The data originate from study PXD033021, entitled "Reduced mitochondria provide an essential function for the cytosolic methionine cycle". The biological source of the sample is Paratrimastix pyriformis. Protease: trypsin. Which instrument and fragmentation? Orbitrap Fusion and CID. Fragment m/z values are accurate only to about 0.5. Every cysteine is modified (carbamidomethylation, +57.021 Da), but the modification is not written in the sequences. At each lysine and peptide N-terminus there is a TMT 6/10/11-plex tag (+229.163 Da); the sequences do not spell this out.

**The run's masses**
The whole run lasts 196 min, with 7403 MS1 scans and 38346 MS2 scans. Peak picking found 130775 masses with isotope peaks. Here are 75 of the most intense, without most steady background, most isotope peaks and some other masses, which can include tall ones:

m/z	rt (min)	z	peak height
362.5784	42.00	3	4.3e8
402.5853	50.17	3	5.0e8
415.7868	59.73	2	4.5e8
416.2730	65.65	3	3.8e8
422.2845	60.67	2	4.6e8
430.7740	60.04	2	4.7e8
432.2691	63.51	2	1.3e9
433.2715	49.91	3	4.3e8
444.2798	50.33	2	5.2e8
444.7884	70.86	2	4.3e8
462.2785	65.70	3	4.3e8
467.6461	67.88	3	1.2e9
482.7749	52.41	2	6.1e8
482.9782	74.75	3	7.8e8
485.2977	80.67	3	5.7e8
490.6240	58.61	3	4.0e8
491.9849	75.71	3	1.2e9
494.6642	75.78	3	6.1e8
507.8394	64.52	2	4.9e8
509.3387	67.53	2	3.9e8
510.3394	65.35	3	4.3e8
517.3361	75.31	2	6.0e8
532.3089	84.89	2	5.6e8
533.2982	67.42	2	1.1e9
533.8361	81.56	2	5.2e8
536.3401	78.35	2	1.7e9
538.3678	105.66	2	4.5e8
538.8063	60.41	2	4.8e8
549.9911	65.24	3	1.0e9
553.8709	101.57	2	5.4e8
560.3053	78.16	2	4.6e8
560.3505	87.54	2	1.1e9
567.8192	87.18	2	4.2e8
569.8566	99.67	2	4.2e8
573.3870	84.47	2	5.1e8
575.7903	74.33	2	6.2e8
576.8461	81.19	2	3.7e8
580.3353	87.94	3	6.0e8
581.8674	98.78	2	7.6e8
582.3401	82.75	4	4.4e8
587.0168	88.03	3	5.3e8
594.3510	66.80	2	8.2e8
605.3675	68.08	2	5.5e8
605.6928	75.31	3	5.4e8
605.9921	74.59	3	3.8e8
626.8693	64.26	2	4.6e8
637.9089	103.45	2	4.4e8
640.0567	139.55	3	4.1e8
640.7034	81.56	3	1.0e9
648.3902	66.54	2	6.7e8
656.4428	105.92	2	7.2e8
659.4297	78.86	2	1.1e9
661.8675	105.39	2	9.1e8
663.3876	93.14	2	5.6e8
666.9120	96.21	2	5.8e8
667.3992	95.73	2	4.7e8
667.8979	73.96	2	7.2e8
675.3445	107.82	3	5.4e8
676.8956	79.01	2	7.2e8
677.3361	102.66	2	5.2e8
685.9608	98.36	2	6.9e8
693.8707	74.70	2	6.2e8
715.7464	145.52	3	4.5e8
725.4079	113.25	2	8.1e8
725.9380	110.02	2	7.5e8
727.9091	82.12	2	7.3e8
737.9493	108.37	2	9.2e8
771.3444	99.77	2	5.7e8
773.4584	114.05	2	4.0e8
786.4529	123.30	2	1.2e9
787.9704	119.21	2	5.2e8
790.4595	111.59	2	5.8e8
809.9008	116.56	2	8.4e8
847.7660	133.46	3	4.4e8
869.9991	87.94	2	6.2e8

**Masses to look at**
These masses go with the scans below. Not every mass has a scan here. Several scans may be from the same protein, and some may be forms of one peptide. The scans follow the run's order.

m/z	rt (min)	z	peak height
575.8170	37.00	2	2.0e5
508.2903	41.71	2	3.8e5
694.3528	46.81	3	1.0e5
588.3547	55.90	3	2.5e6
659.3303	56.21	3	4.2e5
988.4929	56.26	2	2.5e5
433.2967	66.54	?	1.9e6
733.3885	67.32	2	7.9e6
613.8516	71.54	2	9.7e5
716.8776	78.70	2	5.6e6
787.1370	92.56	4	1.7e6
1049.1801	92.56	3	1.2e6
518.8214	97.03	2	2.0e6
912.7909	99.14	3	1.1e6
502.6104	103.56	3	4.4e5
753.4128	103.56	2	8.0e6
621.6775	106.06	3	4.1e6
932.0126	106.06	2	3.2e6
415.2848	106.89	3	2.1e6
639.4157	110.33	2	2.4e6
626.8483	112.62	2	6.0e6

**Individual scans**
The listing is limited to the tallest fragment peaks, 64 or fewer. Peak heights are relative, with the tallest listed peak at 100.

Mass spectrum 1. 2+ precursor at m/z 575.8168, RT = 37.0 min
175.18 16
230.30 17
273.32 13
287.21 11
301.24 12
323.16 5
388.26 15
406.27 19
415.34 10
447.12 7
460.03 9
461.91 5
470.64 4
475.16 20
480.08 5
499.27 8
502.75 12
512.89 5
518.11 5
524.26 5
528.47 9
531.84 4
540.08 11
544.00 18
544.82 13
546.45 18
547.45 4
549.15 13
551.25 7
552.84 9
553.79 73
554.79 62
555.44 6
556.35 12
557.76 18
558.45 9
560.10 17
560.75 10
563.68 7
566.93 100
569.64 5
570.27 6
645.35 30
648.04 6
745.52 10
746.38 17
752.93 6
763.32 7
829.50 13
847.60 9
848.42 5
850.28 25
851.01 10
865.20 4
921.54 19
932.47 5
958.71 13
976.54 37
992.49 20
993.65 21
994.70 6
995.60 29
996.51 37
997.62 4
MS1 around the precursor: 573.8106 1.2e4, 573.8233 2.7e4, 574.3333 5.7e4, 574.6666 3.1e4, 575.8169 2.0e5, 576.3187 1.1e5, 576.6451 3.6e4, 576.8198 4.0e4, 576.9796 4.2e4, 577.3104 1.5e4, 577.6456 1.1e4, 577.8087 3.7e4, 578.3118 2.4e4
Ions assigned:
| m/z | ion |
|---|---|
| 175.18 | y1 |
| 273.32 | a1 |
| 301.24 | b1 |
| 388.26 | b2 |
| 447.12 | a3 |
| 475.16 | b3 |
| 556.35 | b4-H2O |
| 566.93 | prec-H2O 2+ |
| 645.35 | b5 |
| 746.38 | b6 |
| 763.32 | y7 |
| 829.50 | b7-H2O |
| 847.60 | b7 |
| 848.42 | b7 iso1 |
| 850.28 | y8 |
| 976.54 | b8 |
What it could be: {"ASSVATTER": "90%"}
Source protein: WWE domain-containing protein (PAPYR_10033, A0ABQ8UAN2)

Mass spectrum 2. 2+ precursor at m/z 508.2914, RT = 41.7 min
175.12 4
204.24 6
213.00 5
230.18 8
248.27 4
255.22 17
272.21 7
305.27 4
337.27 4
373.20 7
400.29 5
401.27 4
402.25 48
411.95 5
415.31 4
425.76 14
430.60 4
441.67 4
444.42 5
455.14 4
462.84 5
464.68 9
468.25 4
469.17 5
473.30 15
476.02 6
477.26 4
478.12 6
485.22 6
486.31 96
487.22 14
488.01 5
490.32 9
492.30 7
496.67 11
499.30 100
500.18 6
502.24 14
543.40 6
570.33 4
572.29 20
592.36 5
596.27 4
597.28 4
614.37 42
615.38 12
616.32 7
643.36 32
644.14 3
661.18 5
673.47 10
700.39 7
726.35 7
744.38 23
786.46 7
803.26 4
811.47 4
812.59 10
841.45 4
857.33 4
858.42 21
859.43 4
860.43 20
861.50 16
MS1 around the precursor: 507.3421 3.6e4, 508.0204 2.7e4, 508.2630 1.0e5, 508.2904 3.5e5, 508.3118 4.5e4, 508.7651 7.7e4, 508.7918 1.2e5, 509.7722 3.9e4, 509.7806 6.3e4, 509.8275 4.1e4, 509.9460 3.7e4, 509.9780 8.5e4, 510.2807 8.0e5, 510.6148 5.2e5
Ions assigned:
| m/z | ion |
|---|---|
| 175.12 | y1 |
| 255.22 | y2-NH3 |
| 272.21 | y2 |
| 373.20 | y3 |
| 402.25 | b2 |
| 473.30 | b3 |
| 499.30 | prec-H2O 2+ |
| 543.40 | y5 |
| 572.29 | b4 |
| 596.27 | y6-H2O |
| 614.37 | y6 |
| 615.38 | y6 iso1 |
| 643.36 | b5 |
| 726.35 | b6-H2O |
| 744.38 | b6 |
| 841.45 | b7 |
What it could be: {"GDAVATPR": "99%"}
Source protein: Microtubule-associated protein (PAPYR_7982, A0ABQ8UH79)

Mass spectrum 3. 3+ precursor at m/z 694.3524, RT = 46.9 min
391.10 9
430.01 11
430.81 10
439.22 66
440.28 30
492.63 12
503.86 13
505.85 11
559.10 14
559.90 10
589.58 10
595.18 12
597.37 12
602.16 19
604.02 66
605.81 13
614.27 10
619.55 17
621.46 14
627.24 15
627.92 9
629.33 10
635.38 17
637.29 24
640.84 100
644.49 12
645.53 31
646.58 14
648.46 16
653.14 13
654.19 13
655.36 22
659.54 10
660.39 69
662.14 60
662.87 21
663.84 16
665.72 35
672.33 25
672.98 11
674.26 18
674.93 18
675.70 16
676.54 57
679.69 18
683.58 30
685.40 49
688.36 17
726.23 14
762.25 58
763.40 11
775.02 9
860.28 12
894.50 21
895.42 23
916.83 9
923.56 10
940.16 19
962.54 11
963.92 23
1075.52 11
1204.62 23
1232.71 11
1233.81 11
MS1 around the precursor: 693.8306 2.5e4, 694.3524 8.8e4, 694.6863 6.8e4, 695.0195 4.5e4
Ions assigned:
| m/z | ion |
|---|---|
| 439.22 | b6 2+ |
| 503.86 | b7 2+ |
| 604.02 | b9 2+ |
| 660.39 | y12 2+ or b10 2+ |
| 762.25 | y7 |
| 763.40 | y7 iso1 |
| 1075.52 | y10 |
| 1204.62 | y11 |
What it could be: {"HARPADEAELPCAATSR": "90%"}
Source protein: polynucleotide adenylyltransferase (PAPYR_7757, A0ABQ8UFN2)

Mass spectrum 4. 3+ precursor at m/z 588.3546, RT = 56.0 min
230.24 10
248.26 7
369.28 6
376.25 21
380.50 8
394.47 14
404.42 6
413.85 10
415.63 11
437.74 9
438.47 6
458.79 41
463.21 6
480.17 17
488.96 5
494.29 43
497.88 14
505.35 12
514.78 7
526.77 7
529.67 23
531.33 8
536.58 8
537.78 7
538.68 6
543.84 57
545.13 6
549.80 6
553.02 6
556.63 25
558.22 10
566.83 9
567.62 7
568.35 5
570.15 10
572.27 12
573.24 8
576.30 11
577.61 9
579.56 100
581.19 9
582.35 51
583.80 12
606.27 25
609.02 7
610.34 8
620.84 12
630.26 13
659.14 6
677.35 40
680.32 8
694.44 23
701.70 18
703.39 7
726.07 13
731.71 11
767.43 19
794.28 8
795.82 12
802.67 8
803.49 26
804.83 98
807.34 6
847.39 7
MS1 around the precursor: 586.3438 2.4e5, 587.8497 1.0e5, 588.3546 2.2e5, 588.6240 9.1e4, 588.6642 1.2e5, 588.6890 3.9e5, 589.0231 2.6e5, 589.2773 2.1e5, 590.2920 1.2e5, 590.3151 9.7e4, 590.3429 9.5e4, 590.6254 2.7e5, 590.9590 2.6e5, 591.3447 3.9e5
Ions assigned:
| m/z | ion |
|---|---|
| 376.25 | y1 |
| 394.47 | b3 2+ |
| 458.79 | b4 2+ |
| 488.96 | y7 2+ |
| 494.29 | b5 2+ |
| 505.35 | y2 |
| 543.84 | b6 2+ |
| 579.56 | b7 2+ |
| 582.35 | prec-H2O 3+ |
| 606.27 | y3 |
| 620.84 | b8-H2O 2+ |
| 630.26 | b8 2+ or a2 |
| 677.35 | y4 |
| 694.44 | b9 2+ |
| 847.39 | y6 |
What it could be: {"AKEEAVATEK": "99%"}
Source protein: histidine kinase (PAPYR_5602, A0ABQ8UMS0)

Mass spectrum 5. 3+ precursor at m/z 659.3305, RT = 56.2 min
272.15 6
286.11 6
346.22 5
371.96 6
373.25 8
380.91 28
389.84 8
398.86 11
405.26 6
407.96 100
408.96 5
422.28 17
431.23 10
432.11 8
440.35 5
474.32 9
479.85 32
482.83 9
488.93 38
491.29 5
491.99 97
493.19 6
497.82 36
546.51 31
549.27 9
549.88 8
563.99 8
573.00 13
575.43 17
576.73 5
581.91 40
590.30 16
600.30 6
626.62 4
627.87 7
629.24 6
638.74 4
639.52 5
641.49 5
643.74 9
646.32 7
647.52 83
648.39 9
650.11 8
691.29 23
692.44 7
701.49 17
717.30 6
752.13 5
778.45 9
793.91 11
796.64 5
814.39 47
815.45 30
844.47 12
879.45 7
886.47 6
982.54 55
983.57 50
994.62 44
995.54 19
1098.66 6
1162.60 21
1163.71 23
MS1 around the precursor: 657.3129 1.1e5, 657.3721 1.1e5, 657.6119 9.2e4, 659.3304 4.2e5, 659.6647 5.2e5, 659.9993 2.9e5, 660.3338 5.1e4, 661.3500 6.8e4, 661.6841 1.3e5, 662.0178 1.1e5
Ions assigned:
| m/z | ion |
|---|---|
| 272.15 | y2 |
| 373.25 | y3 |
| 407.96 | y8 2+ |
| 474.32 | y4 |
| 482.83 | y10-H2O 2+ |
| 491.29 | a3 |
| 491.99 | y10 2+ |
| 497.82 | b8 2+ |
| 546.51 | b9 2+ |
| 549.27 | y11 2+ |
| 573.00 | b10-H2O 2+ |
| 575.43 | y5 |
| 581.91 | b10 2+ |
| 590.30 | b4 |
| 629.24 | y6-NH3 |
| 643.74 | y13 2+ |
| 646.32 | y6 |
| 691.29 | b5 |
| 701.49 | b13 2+ |
| 717.30 | y7 |
| 752.13 | b14 2+ |
| 778.45 | b6 |
| 814.39 | y8 |
| 815.45 | y8 iso1 |
| 879.45 | b7 |
| 982.54 | y10 |
| 994.62 | b8 |
| 995.54 | b8 iso1 |
| 1162.60 | b10 |
What it could be: {"DSSATSTDPAPAATTTPR": "99%"}
Source protein: WWE domain-containing protein (PAPYR_10033, A0ABQ8UAN2)

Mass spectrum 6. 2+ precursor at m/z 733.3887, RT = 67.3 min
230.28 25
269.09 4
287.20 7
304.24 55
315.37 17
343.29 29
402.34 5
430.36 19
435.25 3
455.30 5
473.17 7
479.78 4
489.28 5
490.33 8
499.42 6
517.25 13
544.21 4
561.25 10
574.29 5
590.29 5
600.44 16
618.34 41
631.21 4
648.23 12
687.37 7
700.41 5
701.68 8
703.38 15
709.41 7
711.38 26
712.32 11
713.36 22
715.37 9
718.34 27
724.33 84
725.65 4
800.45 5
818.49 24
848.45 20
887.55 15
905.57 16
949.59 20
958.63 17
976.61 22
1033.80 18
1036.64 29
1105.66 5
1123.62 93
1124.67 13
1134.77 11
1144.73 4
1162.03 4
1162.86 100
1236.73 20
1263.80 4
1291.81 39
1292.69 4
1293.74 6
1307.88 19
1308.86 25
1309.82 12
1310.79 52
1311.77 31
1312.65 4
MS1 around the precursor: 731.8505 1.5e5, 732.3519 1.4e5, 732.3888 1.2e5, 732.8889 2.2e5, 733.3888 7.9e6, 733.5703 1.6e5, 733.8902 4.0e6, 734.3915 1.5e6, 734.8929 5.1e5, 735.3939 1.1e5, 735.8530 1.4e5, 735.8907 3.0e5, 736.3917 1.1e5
Ions assigned:
| m/z | ion |
|---|---|
| 287.20 | y2-NH3 |
| 304.24 | y2 |
| 315.37 | a1 |
| 343.29 | b1 |
| 402.34 | a2 |
| 430.36 | b2 |
| 473.17 | y4-NH3 |
| 489.28 | a3 |
| 490.33 | y4 |
| 499.42 | b3-H2O |
| 517.25 | b3 |
| 544.21 | y5-NH3 |
| 561.25 | y5 |
| 600.44 | b4-H2O |
| 618.34 | b4 |
| 631.21 | y6-NH3 |
| 648.23 | y6 |
| 713.36 | b5-H2O |
| 718.34 | y7-NH3 |
| 724.33 | prec-H2O 2+ |
| 800.45 | b6-H2O |
| 818.49 | b6 |
| 848.45 | y8 |
| 887.55 | b7-H2O |
| 905.57 | b7 |
| 949.59 | y9 |
| 958.63 | b8-H2O |
| 976.61 | b8 |
| 1033.80 | b9 |
| 1036.64 | y10 |
| 1105.66 | y11-H2O |
| 1123.62 | y11 |
| 1124.67 | y11 iso1 |
| 1134.77 | a10 |
| 1144.73 | b10-H2O |
| 1162.86 | b10 |
| 1263.80 | a11 |
| 1291.81 | b11 |
| 1292.69 | b11 iso1 |
What it could be: {"LSSTISSAGEER": "99%"}
Source protein: histidine kinase (PAPYR_5602, A0ABQ8UMS0)

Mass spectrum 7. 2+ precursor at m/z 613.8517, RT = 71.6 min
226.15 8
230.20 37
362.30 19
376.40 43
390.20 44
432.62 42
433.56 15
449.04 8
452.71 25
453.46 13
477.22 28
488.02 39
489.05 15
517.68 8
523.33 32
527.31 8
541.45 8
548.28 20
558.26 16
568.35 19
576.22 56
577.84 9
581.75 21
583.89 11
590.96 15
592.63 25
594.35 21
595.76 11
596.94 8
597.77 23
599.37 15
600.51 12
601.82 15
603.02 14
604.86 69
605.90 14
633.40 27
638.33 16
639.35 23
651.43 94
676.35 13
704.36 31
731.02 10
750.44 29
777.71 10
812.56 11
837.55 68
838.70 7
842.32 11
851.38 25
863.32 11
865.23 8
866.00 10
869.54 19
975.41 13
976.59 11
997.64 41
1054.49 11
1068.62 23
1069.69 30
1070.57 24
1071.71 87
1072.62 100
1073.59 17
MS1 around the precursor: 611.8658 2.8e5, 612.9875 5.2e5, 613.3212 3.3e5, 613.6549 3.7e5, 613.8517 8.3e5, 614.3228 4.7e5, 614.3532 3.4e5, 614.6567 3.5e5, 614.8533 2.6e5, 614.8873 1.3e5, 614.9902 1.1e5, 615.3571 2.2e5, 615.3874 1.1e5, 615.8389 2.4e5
Ions assigned:
| m/z | ion |
|---|---|
| 362.30 | a1 |
| 376.40 | y1 |
| 390.20 | b1 |
| 449.04 | a2 |
| 477.22 | b2 |
| 523.33 | y2 |
| 548.28 | a3 |
| 558.26 | b3-H2O |
| 576.22 | b3 |
| 594.35 | y3 |
| 604.86 | prec-H2O 2+ |
| 633.40 | b4 |
| 651.43 | y4 |
| 676.35 | a5 |
| 704.36 | b5 |
| 750.44 | y5 |
| 837.55 | y6 |
| 838.70 | y6 iso1 |
| 851.38 | b6 |
What it could be: {"CSVGAFK": "99%"}
Source protein: polynucleotide adenylyltransferase (PAPYR_7757, A0ABQ8UFN2)

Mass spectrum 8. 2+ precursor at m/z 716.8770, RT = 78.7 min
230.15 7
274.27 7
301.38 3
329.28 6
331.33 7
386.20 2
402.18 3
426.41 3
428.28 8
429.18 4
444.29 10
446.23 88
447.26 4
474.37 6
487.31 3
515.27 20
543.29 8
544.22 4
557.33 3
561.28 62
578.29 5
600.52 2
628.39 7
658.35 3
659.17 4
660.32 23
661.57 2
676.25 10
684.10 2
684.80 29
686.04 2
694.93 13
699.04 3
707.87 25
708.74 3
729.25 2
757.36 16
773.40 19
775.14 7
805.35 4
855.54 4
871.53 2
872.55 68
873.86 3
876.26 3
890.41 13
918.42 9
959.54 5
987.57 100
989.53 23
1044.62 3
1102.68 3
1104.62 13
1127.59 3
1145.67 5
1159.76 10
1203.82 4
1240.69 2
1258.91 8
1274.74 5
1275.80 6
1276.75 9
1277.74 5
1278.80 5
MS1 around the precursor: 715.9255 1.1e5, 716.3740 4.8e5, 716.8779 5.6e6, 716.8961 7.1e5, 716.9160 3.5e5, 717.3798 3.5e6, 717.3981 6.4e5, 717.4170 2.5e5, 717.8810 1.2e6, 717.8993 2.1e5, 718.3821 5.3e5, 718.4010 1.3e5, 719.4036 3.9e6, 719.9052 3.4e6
Ions assigned:
| m/z | ion |
|---|---|
| 329.28 | b1 |
| 386.20 | b2 |
| 428.28 | y4-H2O |
| 446.23 | y4 |
| 447.26 | y4 iso1 |
| 487.31 | a3 |
| 515.27 | b3 |
| 543.29 | y5-H2O |
| 561.28 | y5 |
| 600.52 | a4 |
| 628.39 | b4 |
| 658.35 | y6-H2O |
| 676.25 | y6 |
| 707.87 | prec-H2O 2+ |
| 757.36 | b5 |
| 805.35 | y7 |
| 872.55 | b6 |
| 918.42 | y8 |
| 959.54 | a7 |
| 987.57 | b7 |
| 1044.62 | b8 |
| 1104.62 | y10 |
| 1127.59 | b9-H2O |
| 1145.67 | b9 |
| 1240.69 | b10-H2O |
What it could be: {"VGEIEDN[Deamidated]GTIR": "99%"}
Source protein: Polymer-forming cytoskeletal family protein (PAPYR_5261, A0ABQ8UQI2)

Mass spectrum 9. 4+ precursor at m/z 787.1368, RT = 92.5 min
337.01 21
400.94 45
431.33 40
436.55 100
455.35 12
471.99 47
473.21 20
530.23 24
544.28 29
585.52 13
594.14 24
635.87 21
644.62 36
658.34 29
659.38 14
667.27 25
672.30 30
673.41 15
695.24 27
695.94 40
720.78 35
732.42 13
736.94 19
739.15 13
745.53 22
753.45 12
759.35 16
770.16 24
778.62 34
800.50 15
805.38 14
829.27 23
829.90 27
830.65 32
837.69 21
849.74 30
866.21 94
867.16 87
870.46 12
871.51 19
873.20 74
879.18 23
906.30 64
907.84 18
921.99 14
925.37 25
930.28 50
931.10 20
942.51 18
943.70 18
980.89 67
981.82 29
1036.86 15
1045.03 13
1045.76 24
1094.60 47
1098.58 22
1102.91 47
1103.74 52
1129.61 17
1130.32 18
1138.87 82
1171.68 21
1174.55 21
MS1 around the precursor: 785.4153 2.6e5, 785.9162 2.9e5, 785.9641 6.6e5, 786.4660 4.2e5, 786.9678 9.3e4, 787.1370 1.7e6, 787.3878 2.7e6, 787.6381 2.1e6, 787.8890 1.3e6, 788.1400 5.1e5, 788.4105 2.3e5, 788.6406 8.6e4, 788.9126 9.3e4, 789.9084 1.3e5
Ions assigned:
| m/z | ion |
|---|---|
| 431.33 | y4 |
| 455.35 | b3-H2O |
| 530.23 | y5 |
| 544.28 | b4 |
| 658.34 | y7 |
| 659.38 | y7 iso1 |
| 672.30 | b5 |
| 673.41 | b5 iso1 |
| 759.35 | y23 3+ |
| 800.50 | b6 |
| 805.38 | y8 |
| 837.69 | y17 2+ |
| 866.21 | y18 2+ |
| 871.51 | b7 |
| 879.18 | b16 2+ |
| 930.28 | y19 2+ |
| 942.51 | b8 |
| 980.89 | y20 2+ |
| 1045.03 | y21 2+ |
| 1102.91 | y22 2+ |
What it could be: {"AATAQQAADETQGNAVGGHADFFGAVGQAR": "99%"}
Source protein: histidine kinase (PAPYR_5602, A0ABQ8UMS0)

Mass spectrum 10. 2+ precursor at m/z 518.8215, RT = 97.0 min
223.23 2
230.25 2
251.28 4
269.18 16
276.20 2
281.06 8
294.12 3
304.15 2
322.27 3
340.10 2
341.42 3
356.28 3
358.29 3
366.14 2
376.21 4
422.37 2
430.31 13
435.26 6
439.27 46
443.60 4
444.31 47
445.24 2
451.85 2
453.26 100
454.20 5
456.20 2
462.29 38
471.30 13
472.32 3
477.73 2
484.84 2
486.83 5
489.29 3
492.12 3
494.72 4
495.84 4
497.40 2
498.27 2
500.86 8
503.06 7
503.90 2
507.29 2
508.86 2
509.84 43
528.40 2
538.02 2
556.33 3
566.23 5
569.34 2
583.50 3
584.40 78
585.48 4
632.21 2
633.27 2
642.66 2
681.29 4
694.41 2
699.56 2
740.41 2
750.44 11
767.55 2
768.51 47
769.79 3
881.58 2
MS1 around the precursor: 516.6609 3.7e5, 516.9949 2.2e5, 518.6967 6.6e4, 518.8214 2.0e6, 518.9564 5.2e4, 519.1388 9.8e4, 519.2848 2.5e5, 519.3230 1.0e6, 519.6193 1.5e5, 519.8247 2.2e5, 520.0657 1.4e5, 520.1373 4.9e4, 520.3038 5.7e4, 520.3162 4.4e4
Ions assigned:
| m/z | ion |
|---|---|
| 269.18 | y2 |
| 356.28 | y3 |
| 358.29 | b2 |
| 435.26 | y4-H2O |
| 453.26 | y4 |
| 454.20 | y4 iso1 |
| 471.30 | b3 |
| 472.32 | b3 iso1 |
| 509.84 | prec-H2O 2+ |
| 584.40 | b4 |
| 585.48 | b4 iso1 |
| 750.44 | b6-H2O |
| 768.51 | b6 |
What it could be: {"AGLLPSHL": "99%"}
Source protein: polynucleotide adenylyltransferase (PAPYR_7757, A0ABQ8UFN2)

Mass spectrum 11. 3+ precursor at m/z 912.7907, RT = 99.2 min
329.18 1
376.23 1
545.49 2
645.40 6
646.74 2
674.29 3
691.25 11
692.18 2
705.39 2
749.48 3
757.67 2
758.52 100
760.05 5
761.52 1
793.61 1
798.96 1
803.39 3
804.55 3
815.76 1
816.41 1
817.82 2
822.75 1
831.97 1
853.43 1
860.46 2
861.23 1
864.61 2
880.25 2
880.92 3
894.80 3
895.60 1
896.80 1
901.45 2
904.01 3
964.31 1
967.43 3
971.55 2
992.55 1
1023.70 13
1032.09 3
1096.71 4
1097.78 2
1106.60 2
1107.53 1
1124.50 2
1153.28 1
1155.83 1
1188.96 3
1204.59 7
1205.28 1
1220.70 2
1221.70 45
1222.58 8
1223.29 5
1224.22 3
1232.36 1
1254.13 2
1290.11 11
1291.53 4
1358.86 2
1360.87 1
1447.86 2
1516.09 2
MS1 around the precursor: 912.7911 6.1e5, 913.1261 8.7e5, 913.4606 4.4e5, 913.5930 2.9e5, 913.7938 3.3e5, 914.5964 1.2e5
Ions assigned:
| m/z | ion |
|---|---|
| 545.49 | y5 |
| 691.25 | b4 |
| 692.18 | b4 iso1 |
| 749.48 | y11-H2O 2+ |
| 758.52 | y11 2+ |
| 803.39 | y7 |
| 1032.09 | b14 2+ |
| 1096.71 | b15 2+ |
| 1188.96 | b17 2+ |
| 1221.70 | b9 |
| 1222.58 | b9 iso1 |
| 1223.29 | b18-H2O 2+ |
| 1290.11 | y9 |
What it could be: {"VCSDIGMNDPEKEEELASVR": "99%"}
Source protein: Microtubule-associated protein (PAPYR_7982, A0ABQ8UH79)

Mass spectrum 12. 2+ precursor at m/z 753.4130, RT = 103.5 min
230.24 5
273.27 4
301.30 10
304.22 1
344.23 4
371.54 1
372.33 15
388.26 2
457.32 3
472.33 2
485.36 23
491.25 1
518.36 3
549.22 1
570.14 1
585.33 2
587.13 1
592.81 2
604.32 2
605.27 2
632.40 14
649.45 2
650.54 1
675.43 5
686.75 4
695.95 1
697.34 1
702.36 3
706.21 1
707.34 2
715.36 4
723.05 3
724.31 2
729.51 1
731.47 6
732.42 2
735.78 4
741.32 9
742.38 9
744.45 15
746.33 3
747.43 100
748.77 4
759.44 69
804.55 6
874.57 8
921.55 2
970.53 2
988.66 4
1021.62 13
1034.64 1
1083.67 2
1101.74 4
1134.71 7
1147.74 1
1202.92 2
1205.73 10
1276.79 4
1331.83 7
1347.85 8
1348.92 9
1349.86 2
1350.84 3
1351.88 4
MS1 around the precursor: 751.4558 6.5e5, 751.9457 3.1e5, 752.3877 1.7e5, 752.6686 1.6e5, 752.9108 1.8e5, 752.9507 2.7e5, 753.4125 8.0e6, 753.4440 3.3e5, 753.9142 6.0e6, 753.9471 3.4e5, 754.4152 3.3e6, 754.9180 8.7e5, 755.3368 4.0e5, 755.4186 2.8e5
Ions assigned:
| m/z | ion |
|---|---|
| 273.27 | a1 |
| 301.30 | b1 |
| 304.22 | y2 |
| 344.23 | a2 |
| 372.33 | b2 |
| 388.26 | y3-NH3 |
| 457.32 | a3 |
| 485.36 | b3 |
| 518.36 | y4 |
| 632.40 | b4 |
| 702.36 | y6 |
| 729.51 | b5-H2O |
| 744.45 | prec-H2O 2+ |
| 747.43 | b5 |
| 759.44 | y7 |
| 804.55 | b6 |
| 874.57 | y8 |
| 970.53 | b8-H2O |
| 988.66 | b8 |
| 1021.62 | y9 |
| 1083.67 | b9-H2O |
| 1101.74 | b9 |
| 1134.71 | y10 |
| 1205.73 | y11 |
| 1331.83 | b11 |
What it could be: {"AALFDGPSLTER": "99%"}
Source protein: histidine kinase (PAPYR_5602, A0ABQ8UMS0)

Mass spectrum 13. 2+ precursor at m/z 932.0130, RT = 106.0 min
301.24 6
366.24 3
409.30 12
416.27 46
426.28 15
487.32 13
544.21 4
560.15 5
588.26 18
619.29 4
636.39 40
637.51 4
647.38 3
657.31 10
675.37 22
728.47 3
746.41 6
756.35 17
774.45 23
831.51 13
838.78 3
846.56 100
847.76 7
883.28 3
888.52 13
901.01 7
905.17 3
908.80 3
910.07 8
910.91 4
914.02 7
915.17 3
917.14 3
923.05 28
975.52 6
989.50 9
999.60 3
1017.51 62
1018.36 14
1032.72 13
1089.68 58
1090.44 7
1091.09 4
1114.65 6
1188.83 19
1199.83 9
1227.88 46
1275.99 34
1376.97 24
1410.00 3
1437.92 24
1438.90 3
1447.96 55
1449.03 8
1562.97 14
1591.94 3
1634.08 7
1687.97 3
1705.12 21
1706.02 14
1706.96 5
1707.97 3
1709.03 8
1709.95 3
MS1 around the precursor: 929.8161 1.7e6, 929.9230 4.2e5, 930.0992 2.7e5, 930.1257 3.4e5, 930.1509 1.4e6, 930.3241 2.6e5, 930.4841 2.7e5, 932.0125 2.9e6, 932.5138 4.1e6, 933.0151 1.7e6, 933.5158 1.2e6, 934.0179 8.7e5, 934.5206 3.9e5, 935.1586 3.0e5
Ions assigned:
| m/z | ion |
|---|---|
| 301.24 | b1 |
| 409.30 | y4-NH3 |
| 416.27 | b2 |
| 426.28 | y4 |
| 487.32 | b3 |
| 588.26 | b4 |
| 619.29 | y6-NH3 |
| 636.39 | y6 |
| 637.51 | y6 iso1 |
| 647.38 | a5 |
| 657.31 | b5-H2O |
| 675.37 | b5 |
| 746.41 | a6 |
| 756.35 | b6-H2O |
| 774.45 | b6 |
| 831.51 | b7 |
| 846.56 | y8 |
| 888.52 | b8 |
| 923.05 | prec-H2O 2+ |
| 975.52 | y9 |
| 989.50 | a9 |
| 999.60 | b9-H2O |
| 1017.51 | b9 |
| 1018.36 | b9 iso1 |
| 1032.72 | y10 |
| 1089.68 | y11 |
| 1114.65 | b10 |
| 1188.83 | y12 |
| 1227.88 | b11 |
| 1275.99 | y13 |
| 1376.97 | y14 |
| 1437.92 | b13 |
| 1438.90 | b13 iso1 |
| 1447.96 | y15 |
| 1449.03 | y15 iso1 |
| 1562.97 | y16 |
| 1591.94 | b15 |
What it could be: {"ADATSVGGEPIPLPGPR": "99%"}
Source protein: histidine kinase (PAPYR_5602, A0ABQ8UMS0)

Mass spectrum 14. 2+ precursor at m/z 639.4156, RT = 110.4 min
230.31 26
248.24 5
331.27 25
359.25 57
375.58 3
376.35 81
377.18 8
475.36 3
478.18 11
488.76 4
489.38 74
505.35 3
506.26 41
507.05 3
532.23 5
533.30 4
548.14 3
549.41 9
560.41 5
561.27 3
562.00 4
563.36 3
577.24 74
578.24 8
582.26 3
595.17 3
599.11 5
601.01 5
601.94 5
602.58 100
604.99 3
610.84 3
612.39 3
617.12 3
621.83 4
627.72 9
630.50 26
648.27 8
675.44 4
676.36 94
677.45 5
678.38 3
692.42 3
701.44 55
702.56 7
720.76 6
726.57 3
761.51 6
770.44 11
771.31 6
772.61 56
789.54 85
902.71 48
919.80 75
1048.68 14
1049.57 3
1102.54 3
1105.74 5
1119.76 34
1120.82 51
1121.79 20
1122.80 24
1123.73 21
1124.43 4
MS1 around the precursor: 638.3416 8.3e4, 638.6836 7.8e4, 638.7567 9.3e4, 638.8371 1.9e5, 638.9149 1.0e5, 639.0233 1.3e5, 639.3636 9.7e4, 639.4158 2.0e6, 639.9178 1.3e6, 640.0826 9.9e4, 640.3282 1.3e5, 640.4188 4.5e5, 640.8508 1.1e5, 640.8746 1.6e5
Ions assigned:
| m/z | ion |
|---|---|
| 331.27 | a1 |
| 359.25 | b1 |
| 376.35 | y1 |
| 377.18 | y1 iso1 |
| 478.18 | a2 |
| 489.38 | y2 |
| 506.26 | b2 |
| 549.41 | a3 |
| 577.24 | b3 |
| 578.24 | b3 iso1 |
| 602.58 | y3 |
| 630.50 | prec-H2O 2+ |
| 676.36 | b4 |
| 677.45 | b4 iso1 |
| 701.44 | y4 |
| 702.56 | y4 iso1 |
| 761.51 | a5 |
| 772.61 | y5 |
| 789.54 | b5 |
| 902.71 | b6 |
| 919.80 | y6 |
What it could be: {"EFAVIIK": "99%"}
Source protein: Microtubule-associated protein (PAPYR_7982, A0ABQ8UH79)

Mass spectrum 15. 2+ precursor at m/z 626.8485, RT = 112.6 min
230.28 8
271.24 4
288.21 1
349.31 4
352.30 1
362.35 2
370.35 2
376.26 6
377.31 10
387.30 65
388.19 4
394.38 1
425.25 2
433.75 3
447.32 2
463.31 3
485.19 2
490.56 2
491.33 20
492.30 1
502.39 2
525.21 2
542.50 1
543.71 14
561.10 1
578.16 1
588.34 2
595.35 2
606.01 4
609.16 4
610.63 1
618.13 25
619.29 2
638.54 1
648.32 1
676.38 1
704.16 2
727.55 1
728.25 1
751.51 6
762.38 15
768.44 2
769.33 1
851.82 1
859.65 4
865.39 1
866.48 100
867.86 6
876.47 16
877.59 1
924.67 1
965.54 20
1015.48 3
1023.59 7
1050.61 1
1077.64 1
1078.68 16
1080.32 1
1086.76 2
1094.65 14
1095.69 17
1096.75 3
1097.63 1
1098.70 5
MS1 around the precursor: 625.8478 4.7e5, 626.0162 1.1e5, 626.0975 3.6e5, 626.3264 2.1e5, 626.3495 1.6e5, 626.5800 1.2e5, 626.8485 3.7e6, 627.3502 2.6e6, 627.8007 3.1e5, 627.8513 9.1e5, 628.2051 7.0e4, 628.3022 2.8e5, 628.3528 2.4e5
Ions assigned:
| m/z | ion |
|---|---|
| 271.24 | y2-NH3 |
| 349.31 | a1 |
| 370.35 | y3-NH3 |
| 377.31 | b1 |
| 387.30 | y3 |
| 388.19 | y3 iso1 |
| 463.31 | a2 |
| 491.33 | b2 |
| 492.30 | b2 iso1 |
| 588.34 | b3 |
| 618.13 | prec-H2O 2+ |
| 751.51 | b4 |
| 762.38 | y6 |
| 866.48 | b5 |
| 876.47 | y7 |
| 877.59 | y7 iso1 |
| 965.54 | b6 |
| 1078.68 | b7 |
What it could be: {"FNPYDVLR": "99%"}
Source protein: Uncharacterized protein (PAPYR_10869, A0ABQ8U4Z2)

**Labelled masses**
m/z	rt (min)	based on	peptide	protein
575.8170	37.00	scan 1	ASSVATTER	WWE domain-containing protein (A0ABQ8UAN2)
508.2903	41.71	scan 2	GDAVATPR	Microtubule-associated protein (A0ABQ8UH79)
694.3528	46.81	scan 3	HARPADEAELPCAATSR	polynucleotide adenylyltransferase (A0ABQ8UFN2)
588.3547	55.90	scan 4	AKEEAVATEK	histidine kinase (A0ABQ8UMS0)
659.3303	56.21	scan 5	DSSATSTDPAPAATTTPR	WWE domain-containing protein (A0ABQ8UAN2)
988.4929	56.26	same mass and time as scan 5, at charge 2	DSSATSTDPAPAATTTPR	WWE domain-containing protein (A0ABQ8UAN2)
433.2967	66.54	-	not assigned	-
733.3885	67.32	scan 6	LSSTISSAGEER	histidine kinase (A0ABQ8UMS0)
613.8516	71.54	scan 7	CSVGAFK	polynucleotide adenylyltransferase (A0ABQ8UFN2)
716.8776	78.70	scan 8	VGEIEDN[Deamidated]GTIR	Polymer-forming cytoskeletal family protein (A0ABQ8UQI2)
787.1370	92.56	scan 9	AATAQQAADETQGNAVGGHADFFGAVGQAR	histidine kinase (A0ABQ8UMS0)
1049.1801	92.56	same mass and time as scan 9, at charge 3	AATAQQAADETQGNAVGGHADFFGAVGQAR	histidine kinase (A0ABQ8UMS0)
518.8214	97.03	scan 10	AGLLPSHL	polynucleotide adenylyltransferase (A0ABQ8UFN2)
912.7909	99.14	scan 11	VCSDIGMNDPEKEEELASVR	Microtubule-associated protein (A0ABQ8UH79)
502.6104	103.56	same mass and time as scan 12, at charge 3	AALFDGPSLTER	histidine kinase (A0ABQ8UMS0)
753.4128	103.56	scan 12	AALFDGPSLTER	histidine kinase (A0ABQ8UMS0)
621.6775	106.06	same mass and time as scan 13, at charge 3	ADATSVGGEPIPLPGPR	histidine kinase (A0ABQ8UMS0)
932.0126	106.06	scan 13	ADATSVGGEPIPLPGPR	histidine kinase (A0ABQ8UMS0)
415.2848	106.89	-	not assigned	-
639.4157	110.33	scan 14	EFAVIIK	Microtubule-associated protein (A0ABQ8UH79)
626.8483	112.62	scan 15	FNPYDVLR	Uncharacterized protein (A0ABQ8U4Z2)

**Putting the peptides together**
- Scans 1 and 5: 2 peptides of WWE domain-containing protein (PAPYR_10033, A0ABQ8UAN2). These scans cover residues 507-524 and 528-536 of its 656 residues.
- Scans 2, 11 and 14: 3 peptides of Microtubule-associated protein (PAPYR_7982, A0ABQ8UH79). These scans cover residues 54-73, 278-284 and 554-561 of its 700 residues.
- Scans 3, 7 and 10: 3 peptides of polynucleotide adenylyltransferase (PAPYR_7757, A0ABQ8UFN2). These scans cover residues 823-829, 945-961 and 1518-1525 of its 1525 residues.
- Scans 4, 6, 9, 12 and 13: 5 peptides of histidine kinase (PAPYR_5602, A0ABQ8UMS0). These scans cover residues 47-58, 124-133, 459-487 and 1174-1203 of its 5354 residues.